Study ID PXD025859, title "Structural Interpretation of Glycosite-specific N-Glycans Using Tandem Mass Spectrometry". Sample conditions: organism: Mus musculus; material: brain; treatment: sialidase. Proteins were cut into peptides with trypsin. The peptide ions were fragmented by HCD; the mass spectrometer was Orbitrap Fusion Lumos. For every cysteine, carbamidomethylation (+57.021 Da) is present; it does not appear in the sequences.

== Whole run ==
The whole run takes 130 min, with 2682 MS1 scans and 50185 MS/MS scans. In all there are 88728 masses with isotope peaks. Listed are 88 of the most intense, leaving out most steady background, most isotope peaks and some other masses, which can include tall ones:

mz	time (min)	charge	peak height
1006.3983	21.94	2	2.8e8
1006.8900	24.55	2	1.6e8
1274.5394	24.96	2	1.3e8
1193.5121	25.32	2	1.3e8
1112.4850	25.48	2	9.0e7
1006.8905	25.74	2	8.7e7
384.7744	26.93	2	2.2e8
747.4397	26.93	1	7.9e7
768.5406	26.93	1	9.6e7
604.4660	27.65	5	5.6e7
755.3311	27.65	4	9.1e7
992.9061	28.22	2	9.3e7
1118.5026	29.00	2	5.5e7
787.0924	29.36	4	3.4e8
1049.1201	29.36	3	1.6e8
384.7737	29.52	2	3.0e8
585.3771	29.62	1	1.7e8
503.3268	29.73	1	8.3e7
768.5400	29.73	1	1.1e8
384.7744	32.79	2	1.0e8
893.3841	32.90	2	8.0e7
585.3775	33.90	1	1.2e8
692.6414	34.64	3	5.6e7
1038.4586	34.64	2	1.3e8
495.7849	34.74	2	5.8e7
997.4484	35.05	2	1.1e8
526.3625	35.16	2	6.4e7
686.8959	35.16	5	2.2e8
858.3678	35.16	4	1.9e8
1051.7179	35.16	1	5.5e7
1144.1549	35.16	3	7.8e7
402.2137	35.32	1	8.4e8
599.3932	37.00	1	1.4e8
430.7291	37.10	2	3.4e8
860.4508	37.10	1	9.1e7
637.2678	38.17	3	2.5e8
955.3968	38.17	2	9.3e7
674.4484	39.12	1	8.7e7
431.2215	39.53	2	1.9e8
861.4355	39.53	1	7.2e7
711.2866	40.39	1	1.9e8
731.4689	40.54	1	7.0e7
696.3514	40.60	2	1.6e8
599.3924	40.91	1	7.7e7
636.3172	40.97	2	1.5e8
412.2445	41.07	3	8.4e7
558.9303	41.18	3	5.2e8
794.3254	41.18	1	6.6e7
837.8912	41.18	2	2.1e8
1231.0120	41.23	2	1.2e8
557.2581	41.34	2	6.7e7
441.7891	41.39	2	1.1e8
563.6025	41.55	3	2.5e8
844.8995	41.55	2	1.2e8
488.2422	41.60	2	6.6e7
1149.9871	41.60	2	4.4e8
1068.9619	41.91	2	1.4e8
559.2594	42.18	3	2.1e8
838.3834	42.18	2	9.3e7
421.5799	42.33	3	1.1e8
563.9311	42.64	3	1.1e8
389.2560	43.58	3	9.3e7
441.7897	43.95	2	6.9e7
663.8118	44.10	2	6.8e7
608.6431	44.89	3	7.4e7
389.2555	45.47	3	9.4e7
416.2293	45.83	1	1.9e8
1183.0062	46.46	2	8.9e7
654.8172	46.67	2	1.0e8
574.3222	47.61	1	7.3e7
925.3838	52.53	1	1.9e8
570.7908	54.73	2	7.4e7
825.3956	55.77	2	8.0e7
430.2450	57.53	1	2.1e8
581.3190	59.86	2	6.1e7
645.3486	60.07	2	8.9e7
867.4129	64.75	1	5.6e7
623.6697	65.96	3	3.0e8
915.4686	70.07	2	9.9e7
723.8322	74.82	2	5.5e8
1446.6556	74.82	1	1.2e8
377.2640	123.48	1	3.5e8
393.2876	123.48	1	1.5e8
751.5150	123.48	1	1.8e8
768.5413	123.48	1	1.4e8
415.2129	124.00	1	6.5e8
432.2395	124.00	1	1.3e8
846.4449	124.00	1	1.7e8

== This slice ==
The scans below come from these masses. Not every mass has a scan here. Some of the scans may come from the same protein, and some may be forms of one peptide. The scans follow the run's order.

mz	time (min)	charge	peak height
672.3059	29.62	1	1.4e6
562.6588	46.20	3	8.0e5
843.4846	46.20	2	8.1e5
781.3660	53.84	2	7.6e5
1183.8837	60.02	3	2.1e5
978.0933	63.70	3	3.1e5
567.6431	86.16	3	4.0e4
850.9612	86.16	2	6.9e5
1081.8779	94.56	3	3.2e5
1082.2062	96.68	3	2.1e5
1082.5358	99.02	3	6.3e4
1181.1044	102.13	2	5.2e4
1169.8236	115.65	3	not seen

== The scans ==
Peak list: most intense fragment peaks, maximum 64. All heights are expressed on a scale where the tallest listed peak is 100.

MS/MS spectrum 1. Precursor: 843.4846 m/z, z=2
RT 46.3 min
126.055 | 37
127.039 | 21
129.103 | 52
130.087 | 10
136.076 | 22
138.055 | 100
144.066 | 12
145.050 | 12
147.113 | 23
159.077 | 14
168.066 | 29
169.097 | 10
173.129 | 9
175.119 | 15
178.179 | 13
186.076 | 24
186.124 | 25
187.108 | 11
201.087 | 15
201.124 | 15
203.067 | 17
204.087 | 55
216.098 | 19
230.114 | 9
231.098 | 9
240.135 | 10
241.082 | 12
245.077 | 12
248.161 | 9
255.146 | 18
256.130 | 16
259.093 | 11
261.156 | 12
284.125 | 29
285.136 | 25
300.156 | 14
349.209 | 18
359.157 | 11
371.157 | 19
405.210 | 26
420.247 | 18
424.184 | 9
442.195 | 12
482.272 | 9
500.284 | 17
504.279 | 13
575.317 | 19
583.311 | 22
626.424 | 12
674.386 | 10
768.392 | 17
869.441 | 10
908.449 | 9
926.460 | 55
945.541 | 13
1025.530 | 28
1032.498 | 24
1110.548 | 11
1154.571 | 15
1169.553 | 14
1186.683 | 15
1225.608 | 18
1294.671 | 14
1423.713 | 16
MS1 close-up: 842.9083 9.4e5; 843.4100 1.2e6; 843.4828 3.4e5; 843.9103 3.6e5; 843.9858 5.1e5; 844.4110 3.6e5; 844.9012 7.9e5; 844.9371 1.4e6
Hits:
1) SQGKVLQATVVAVGSGGK: very strong
Source protein: 10 kDa heat shock protein, mitochondrial (Hspe1, Q64433)
Annotated peaks: y1 (147.113); y3 (261.156); y5 (405.210); y6 (504.279); y7 (575.317); y8 (674.386); y11 (945.541); y13 (1186.683); b2 (216.098); b5 (500.284); y1-H2O (129.103); y1-NH3 (130.087); y2-H2O (186.124); y2-NH3 (187.108); b5-H2O (482.272)
Another precursor seems to contribute: DSVSAAEVGTGQYATTK (2+), giving b2 (203.067); y2 (248.161); y3 (349.209); y4 (420.247); y5 (583.311); y7 (768.392); y8 (869.441); y9 (926.460); y10 (1025.530); y11 (1154.571); y12 (1225.608)

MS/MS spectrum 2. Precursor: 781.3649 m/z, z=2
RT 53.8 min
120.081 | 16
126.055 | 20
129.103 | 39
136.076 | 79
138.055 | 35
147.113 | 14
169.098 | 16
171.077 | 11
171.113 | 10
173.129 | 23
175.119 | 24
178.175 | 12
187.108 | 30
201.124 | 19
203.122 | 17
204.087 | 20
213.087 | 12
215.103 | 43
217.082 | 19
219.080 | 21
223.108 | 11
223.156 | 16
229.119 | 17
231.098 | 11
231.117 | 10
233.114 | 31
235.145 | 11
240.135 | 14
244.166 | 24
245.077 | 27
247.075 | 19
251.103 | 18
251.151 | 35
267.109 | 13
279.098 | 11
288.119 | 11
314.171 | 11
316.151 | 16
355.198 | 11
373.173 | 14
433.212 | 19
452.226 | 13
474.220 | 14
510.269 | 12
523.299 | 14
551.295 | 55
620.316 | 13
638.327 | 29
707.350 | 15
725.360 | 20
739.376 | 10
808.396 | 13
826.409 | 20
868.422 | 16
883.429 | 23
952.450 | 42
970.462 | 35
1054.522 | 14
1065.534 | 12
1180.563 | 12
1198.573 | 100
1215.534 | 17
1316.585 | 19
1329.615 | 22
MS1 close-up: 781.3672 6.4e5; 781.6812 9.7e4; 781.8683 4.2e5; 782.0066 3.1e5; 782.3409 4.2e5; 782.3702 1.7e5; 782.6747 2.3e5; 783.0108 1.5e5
Hits:
1) HLSNVSSTGSIDMVD: very strong
Source protein: Microtubule-associated protein tau (Mapt, P10637)
Annotated peaks: y2 (233.114); b2 (251.151); b4 (452.226); b5 (551.295); b6 (638.327); b7 (725.360); b8 (826.409); b9 (883.429); b10 (970.462); b12 (1198.573); b13 (1329.615); y2-H2O (215.103); b6-H2O (620.316); b7-H2O (707.350); b8-H2O (808.396); b9-H2O 2+ (433.212); b10-H2O (952.450); b11-H2O (1065.534); b12-H2O (1180.563); a2 (223.156); a5 (523.299); internal VS-H2O (169.098); internal LS-CO (173.129); internal VS (187.108); internal LS (201.124); internal MV-CO (203.122); internal DM-CO (219.080); internal ID (229.119); internal MV (231.117); internal DM (247.075); internal SID (316.151); internal GSID (373.173)

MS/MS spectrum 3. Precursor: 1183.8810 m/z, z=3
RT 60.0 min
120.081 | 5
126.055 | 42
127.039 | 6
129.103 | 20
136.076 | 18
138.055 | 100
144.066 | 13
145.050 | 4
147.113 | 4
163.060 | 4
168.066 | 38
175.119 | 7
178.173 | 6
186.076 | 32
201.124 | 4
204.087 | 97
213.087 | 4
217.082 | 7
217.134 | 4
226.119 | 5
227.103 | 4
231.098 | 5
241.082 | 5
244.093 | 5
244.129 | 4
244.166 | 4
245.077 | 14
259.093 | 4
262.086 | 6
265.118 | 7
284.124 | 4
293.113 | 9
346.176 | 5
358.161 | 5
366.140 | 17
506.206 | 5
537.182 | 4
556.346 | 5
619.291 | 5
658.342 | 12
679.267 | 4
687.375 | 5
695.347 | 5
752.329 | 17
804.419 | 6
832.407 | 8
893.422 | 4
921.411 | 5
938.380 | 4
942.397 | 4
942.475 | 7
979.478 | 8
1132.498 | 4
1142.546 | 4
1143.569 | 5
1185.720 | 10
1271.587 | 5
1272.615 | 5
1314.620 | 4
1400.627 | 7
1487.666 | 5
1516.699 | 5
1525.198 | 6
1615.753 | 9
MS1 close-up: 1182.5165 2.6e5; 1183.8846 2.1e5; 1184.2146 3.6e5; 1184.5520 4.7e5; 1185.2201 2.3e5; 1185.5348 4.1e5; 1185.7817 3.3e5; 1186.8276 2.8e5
Hits:
1) MSGCLPSNPWVTDDDAYWAMNAPSAAVPTRLR: very weak
Annotated peaks: y1 (175.119); Y immonium (136.076)

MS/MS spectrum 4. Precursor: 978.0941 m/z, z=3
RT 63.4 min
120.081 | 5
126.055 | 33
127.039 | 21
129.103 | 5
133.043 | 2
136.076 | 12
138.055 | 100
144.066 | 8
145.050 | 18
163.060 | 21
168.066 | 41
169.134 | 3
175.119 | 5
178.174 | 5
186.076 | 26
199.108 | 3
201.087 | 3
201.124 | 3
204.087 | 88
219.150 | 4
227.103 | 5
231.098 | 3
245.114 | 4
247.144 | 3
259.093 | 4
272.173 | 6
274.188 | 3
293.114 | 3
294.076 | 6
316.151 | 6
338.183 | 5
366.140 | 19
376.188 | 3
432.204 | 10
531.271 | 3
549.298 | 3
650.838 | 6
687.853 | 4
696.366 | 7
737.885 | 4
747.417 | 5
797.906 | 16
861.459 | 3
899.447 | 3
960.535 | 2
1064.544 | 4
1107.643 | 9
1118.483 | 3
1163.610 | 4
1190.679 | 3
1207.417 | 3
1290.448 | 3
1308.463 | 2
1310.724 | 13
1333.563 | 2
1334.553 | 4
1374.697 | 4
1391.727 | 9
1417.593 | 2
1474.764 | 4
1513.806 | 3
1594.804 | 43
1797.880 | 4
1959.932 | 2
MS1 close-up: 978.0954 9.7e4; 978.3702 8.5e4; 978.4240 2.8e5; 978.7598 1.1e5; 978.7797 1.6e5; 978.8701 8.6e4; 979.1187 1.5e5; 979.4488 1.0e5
Hits:
1) FFHVN(+1540.53)GSAFLPR: strong
Source protein: BTB/POZ domain-containing protein 17 (Btbd17, Q9DB72)
Annotated peaks: y1 (175.119); y2 (272.173); y7 (747.417); y8 (861.459); y9 (960.535); y10 2+ (549.298); b3 (432.204); b4 (531.271); oxonium HexNAc fragment (138.055); oxonium HexNAc fragment (144.066); oxonium HexNAc-2H2O (168.066); oxonium HexNAc-H2O (186.076); oxonium HexNAc (204.087); oxonium HexHexNAc (366.140); Y0 2+ (696.366); Y1 2+ (797.906); Y2 2+ (899.447); Y0 (1391.727); Y1 (1594.804); Y2 (1797.880); Y3 (1959.932); F immonium (120.081)

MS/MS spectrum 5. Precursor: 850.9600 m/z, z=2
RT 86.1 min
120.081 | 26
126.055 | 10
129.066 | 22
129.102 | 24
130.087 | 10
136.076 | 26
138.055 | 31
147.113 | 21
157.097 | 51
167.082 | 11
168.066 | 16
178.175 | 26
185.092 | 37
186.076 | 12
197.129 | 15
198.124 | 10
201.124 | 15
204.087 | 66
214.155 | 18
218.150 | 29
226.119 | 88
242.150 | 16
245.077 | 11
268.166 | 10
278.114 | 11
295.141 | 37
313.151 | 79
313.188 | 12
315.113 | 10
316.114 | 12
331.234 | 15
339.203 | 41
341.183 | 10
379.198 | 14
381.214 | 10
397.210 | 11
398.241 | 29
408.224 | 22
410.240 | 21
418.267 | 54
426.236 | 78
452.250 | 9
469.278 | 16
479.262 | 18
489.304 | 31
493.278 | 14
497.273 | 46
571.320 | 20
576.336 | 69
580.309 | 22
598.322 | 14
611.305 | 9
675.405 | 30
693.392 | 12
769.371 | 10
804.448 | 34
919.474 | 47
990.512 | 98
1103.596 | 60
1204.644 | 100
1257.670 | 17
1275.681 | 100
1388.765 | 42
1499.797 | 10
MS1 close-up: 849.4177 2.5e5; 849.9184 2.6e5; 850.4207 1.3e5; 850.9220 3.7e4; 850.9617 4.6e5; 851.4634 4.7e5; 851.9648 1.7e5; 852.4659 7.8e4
Hits:
1) SPQLATLADEVSASLAK: very strong
Source protein: Microtubule-associated protein tau (Mapt, P10637)
Annotated peaks: y1 (147.113); y2 (218.150); y3 (331.234); y4 (418.267); y5 (489.304); y6 (576.336); y7 (675.405); y8 (804.448); y9 (919.474); y10 (990.512); y11 (1103.596); y12 (1204.644); y13 (1275.681); y14 (1388.765); b2 (185.092); b3 (313.151); b4 (426.236); b5 (497.273); b6 (598.322); y1-H2O (129.102); y1-NH3 (130.087); y2-NH3 (201.124); y13-H2O (1257.670); y15-NH3 (1499.797); b2-H2O (167.082); b3-H2O (295.141); b4-H2O (408.224); b5-H2O (479.262); b6-H2O (580.309); b7-H2O (693.392); a2 (157.097); a4 (398.241); a5 (469.278); internal PQ-CO (198.124); internal QL-CO (214.155); internal PQ (226.119); internal QL (242.150); internal DE (245.077); internal QLA (313.188); internal ADE (316.114); internal PQL (339.203); internal PQLA (410.240)

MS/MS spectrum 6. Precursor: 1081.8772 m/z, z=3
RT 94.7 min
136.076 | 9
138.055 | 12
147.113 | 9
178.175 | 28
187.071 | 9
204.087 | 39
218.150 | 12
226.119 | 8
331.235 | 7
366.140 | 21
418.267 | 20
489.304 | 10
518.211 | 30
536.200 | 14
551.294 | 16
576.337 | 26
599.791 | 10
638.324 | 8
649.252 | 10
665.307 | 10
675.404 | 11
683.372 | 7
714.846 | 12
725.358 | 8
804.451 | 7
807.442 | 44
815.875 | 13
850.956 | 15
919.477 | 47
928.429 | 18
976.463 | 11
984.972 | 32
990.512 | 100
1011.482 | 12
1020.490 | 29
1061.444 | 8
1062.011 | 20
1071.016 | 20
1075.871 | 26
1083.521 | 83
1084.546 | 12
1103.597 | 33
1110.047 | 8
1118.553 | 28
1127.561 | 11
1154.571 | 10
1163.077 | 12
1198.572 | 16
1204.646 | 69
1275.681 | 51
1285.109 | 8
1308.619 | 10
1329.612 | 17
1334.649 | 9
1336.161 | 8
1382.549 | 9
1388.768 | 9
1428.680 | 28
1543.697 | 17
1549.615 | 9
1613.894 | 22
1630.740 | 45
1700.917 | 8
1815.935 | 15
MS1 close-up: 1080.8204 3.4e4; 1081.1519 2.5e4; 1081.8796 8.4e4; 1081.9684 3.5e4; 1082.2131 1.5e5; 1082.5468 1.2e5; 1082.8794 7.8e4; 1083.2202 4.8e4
Against scan 5, this peptide measures about 1542.70 Da heavier. The peaks in common include scan 5's y7, y8, y9, y10, y11, y12, y13 and y14.
Hits:
1) HLSNVSSTGSIDMVDSPQLATLADEVSASLAK: very strong
Source protein: Microtubule-associated protein tau (Mapt, P10637)
Annotated peaks: y1 (147.113); y2 (218.150); y3 (331.235); y4 (418.267); y5 (489.304); y6 (576.337); y7 (675.404); y8 (804.451); y9 (919.477); y10 (990.512); y11 (1103.597); y12 (1204.646); y13 (1275.681); y14 (1388.768); y16 2+ (807.442); y17 (1700.917); y17 2+ (850.956); y18 (1815.935); b5 (551.294); b6 (638.324); b7 (725.358); b12 (1198.572); b12 2+ (599.791); b13 (1329.612); b13 2+ (665.307); b14 (1428.680); b14 2+ (714.846); b15 (1543.697); b16 (1630.740); b16 2+ (815.875); b18 2+ (928.429); b19 2+ (984.972); b20 2+ (1020.490); b21 2+ (1071.016); b22 2+ (1127.561); b23 2+ (1163.077); b25 2+ (1285.109); b26 2+ (1334.649); b19-NH3 2+ (976.463); b20-H2O 2+ (1011.482); b21-H2O 2+ (1062.011); b22-H2O 2+ (1118.553); b23-NH3 2+ (1154.571); p-H2O 3+ (1075.871); internal AD (187.071); internal PQ (226.119)

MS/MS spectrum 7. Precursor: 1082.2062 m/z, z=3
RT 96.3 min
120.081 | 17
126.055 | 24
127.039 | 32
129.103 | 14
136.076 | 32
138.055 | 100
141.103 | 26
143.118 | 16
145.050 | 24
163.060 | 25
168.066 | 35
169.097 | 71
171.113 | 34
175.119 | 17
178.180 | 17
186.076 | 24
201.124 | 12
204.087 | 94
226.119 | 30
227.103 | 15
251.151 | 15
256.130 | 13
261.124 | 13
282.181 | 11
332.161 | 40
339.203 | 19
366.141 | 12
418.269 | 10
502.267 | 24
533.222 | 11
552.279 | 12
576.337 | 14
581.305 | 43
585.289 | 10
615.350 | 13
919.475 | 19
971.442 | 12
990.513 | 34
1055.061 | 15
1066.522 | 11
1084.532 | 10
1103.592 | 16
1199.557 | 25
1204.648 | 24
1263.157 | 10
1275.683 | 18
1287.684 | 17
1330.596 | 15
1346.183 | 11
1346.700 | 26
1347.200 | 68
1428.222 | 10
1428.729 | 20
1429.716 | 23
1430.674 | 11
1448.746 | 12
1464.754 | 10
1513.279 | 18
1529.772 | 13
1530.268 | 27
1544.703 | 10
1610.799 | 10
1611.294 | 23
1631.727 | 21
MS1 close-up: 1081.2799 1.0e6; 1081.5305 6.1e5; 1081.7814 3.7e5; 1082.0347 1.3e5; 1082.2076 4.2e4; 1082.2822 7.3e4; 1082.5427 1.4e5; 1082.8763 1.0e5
Compared with scan 6, the neutral mass is about 0.99 Da heavier. The peaks in common include that scan's y4, y6, y9, y10, y11, y12 and y13. Moved by the same mass: scan 6's b5 to 552.279, b12 to 1199.557, b13 to 1330.596, b15 to 1544.703, b16 to 1631.727.
Hits:
1) HLSN(+0.98)VSSTGSIDMVDSPQLATLADEVSASLAK: strong
Source protein: Microtubule-associated protein tau (Mapt, P10637)
Annotated peaks: y4 (418.269); y6 (576.337); y9 (919.475); y10 (990.513); y11 (1103.592); y12 (1204.648); y13 (1275.683); b2 (251.151); b5 (552.279); b10 (971.442); b11 (1084.532); b12 (1199.557); b13 (1330.596); b15 (1544.703); b16 (1631.727); y1-H2O (129.103); y2-NH3 (201.124); b11-H2O (1066.522)

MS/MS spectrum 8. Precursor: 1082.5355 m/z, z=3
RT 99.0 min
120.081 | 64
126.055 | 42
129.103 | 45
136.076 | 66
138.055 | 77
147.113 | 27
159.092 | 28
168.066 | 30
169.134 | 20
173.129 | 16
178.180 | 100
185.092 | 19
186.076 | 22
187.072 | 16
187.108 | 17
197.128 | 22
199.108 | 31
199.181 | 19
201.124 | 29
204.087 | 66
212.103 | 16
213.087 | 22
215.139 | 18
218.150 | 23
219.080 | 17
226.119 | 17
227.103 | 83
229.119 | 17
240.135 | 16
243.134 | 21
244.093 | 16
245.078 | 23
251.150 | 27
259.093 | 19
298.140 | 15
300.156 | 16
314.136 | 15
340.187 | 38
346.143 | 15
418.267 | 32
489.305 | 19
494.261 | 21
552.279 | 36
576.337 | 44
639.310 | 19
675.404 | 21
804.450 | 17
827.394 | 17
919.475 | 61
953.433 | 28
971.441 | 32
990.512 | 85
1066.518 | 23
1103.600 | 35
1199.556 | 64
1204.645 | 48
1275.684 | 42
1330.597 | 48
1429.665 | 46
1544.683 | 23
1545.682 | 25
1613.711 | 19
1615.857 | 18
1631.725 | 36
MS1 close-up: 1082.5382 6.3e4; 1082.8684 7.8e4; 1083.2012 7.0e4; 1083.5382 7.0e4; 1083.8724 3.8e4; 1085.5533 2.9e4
Hits:
1) HLSN(+0.98)VSSTGSIDMVDSPQLATLADEVSASLAK with an M+1 precursor: weak
2) HLSN(+0.98)VSSTGSIDMVDSPQ(+0.98)LATLADEVSASLAK: very weak
The extra dalton could be deamidation or an isotope peak.
Source protein: Microtubule-associated protein tau (Mapt, P10637)
Annotated peaks, taking the likeliest candidate: y1 (147.113); y2 (218.150); y4 (418.267); y5 (489.305); y6 (576.337); y7 (675.404); y8 (804.450); y9 (919.475); y10 (990.512); y11 (1103.600); y12 (1204.645); y13 (1275.684); b2 (251.150); b5 (552.279); b6 (639.310); b8 (827.394); b10 (971.441); b12 (1199.556); b13 (1330.597); b14 (1429.665); b15 (1544.683); b16 (1631.725); y1-H2O (129.103); y2-NH3 (201.124); b10-H2O (953.433); b11-H2O (1066.518); b16-H2O (1613.711); internal SP (185.092); internal AD (187.072); internal VS (187.108); internal TL-H2O (197.128); internal TL (215.139); internal PQ (226.119); internal ID (229.119); internal DE (245.078); internal LAD (300.156); internal DMV (346.143); b15 isotope (1545.682)

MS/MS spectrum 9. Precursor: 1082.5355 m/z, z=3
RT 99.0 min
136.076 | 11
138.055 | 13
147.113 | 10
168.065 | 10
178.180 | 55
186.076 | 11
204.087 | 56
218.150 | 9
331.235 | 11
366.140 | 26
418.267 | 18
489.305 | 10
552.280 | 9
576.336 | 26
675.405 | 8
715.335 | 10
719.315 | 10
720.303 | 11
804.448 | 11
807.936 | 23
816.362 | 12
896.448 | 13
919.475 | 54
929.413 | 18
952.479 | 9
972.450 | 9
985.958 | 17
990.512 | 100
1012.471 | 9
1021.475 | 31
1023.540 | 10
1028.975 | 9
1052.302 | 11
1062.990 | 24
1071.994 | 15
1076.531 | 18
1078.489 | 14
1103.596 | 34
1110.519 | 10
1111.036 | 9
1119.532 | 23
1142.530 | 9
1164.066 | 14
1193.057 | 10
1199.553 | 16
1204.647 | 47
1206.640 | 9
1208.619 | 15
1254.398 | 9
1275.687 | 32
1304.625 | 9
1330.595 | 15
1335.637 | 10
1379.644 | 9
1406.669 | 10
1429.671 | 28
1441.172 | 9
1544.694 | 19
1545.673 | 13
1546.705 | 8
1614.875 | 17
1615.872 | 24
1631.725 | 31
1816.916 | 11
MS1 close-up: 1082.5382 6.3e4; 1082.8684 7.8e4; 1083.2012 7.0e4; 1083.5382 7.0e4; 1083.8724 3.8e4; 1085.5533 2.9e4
Compared with scan 7, the neutral mass is about 0.99 Da heavier. Shared peaks include that scan's b16, y4, y6, y9, y10, y11, y12 and y13.
Hits:
1) HLSN(+0.98)VSSTGSIDMVDSPQ(+0.98)LATLADEVSASLAK: strong
Source protein: Microtubule-associated protein tau (Mapt, P10637)
Annotated peaks: y1 (147.113); y2 (218.150); y3 (331.235); y4 (418.267); y5 (489.305); y6 (576.336); y7 (675.405); y8 (804.448); y9 (919.475); y10 (990.512); y11 (1103.596); y12 (1204.647); y13 (1275.687); y16 (1614.875); y16 2+ (807.936); y18 (1816.916); b5 (552.280); b12 (1199.553); b13 (1330.595); b14 (1429.671); b14 2+ (715.335); b15 (1544.694); b16 (1631.725); b16 2+ (816.362); b18 2+ (929.413); b19 2+ (985.958); b20 2+ (1021.475); b21 2+ (1071.994); b23 2+ (1164.066); b26 2+ (1335.637); b20-H2O 2+ (1012.471); b21-H2O 2+ (1062.990); b22-H2O 2+ (1119.532); p-H2O 3+ (1076.531); y16 isotope (1615.872)

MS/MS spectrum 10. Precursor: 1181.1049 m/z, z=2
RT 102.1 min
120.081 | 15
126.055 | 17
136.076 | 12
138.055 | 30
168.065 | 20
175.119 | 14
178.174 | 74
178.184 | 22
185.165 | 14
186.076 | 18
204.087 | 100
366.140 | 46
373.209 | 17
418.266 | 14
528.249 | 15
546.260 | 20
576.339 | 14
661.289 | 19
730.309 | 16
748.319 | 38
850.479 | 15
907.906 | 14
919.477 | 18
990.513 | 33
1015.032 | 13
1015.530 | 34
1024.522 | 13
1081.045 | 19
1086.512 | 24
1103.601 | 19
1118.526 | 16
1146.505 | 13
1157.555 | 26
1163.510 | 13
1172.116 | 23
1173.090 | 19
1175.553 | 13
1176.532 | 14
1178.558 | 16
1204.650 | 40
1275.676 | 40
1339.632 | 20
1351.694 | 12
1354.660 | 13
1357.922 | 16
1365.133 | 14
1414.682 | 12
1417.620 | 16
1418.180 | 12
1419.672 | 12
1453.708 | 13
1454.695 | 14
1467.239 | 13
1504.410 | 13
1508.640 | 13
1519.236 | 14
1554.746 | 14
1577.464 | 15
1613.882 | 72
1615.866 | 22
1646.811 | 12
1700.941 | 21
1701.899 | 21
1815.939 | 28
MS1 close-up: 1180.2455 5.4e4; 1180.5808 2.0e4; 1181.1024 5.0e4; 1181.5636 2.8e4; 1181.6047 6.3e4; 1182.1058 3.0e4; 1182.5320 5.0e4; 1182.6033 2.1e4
Relative to scan 5, this peptide measures about 660.29 Da heavier. The peaks in common include scan 5's y4, y6, y9, y10, y11, y12 and y13. Moved by the same mass: that scan's b4 to 1086.512 (b10 here), b5 to 1157.555 (b11 here).
Hits:
1) SIDMVDSPQLATLADEVSASLAK: very strong
Source protein: Microtubule-associated protein tau (Mapt, P10637)
Annotated peaks: y4 (418.266); y6 (576.339); y9 (919.477); y10 (990.513); y11 (1103.601); y12 (1204.650); y13 (1275.676); y16 (1613.882); y18 (1815.939); y21 2+ (1081.045); b5 (546.260); b6 (661.289); b7 (748.319); b10 (1086.512); b11 (1157.555); b5-H2O (528.249); b7-H2O (730.309); b13-NH3 (1354.660)

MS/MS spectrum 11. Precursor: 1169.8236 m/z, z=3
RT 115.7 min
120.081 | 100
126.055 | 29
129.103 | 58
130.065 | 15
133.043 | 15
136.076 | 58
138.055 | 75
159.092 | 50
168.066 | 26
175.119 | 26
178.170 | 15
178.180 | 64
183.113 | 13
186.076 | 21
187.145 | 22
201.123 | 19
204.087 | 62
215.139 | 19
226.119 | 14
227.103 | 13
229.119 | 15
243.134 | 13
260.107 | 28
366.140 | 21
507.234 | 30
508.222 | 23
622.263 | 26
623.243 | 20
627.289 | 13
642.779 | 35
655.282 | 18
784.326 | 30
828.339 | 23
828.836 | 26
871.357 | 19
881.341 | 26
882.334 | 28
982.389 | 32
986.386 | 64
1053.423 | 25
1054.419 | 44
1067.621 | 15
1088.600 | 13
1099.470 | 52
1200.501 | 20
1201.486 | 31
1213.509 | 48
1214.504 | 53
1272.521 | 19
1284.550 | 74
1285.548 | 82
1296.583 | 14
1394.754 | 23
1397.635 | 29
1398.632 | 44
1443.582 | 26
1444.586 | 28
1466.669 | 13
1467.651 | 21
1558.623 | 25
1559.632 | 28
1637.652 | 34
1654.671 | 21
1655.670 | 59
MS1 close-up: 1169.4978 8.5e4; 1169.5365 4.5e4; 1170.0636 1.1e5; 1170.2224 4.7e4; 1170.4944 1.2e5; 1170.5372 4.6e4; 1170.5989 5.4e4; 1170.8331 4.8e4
Hits:
1) EACIPCGPGSKNNQDHSVCYSDCFFYHEK with an M+1 precursor: weak
Source protein: Endosome/lysosome-associated apoptosis and autophagy regulator family member 2 (ELAPOR2, A8MWY0, Homo sapiens), if the peptide is right
Annotated peaks: y12 (1654.671); y13 2+ (871.357); y1-H2O (129.103); y9-H2O (1214.504); y12-NH3 (1637.652); F immonium (120.081); C(cam) immonium (133.043); Y immonium (136.076); y12 isotope (1655.670)

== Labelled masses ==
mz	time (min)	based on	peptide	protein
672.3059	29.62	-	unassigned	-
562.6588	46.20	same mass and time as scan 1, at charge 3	SQGKVLQATVVAVGSGGK	Hspe1
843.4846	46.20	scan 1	SQGKVLQATVVAVGSGGK	Hspe1
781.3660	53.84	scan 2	HLSNVSSTGSIDMVD	Mapt
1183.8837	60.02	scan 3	MSGCLPSNPWVTDDDAYWAMNAPSAAVPTRLR (only a guess)	-
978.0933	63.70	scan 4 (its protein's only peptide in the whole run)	FFHVN(+1540.53)GSAFLPR	Btbd17 (rests on one peptide)
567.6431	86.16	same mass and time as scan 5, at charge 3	SPQLATLADEVSASLAK	Mapt
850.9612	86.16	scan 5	SPQLATLADEVSASLAK	Mapt
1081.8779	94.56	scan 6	HLSNVSSTGSIDMVDSPQLATLADEVSASLAK	Mapt
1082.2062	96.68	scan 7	HLSN(+0.98)VSSTGSIDMVDSPQLATLADEVSASLAK	Mapt
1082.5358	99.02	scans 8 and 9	HLSN(+0.98)VSSTGSIDMVDSPQ(+0.98)LATLADEVSASLAK	Mapt
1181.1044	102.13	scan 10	SIDMVDSPQLATLADEVSASLAK	Mapt
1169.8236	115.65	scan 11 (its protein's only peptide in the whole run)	EACIPCGPGSKNNQDHSVCYSDCFFYHEK with an M+1 precursor (uncertain)	ELAPOR2, if the peptide is right (rests on one peptide)

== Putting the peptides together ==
- Scans 2, 5, 6, 7, 8, 9 and 10: 4 peptides of Microtubule-associated protein tau (Mapt, P10637). These scans cover residues 699-730 of its 733 residues.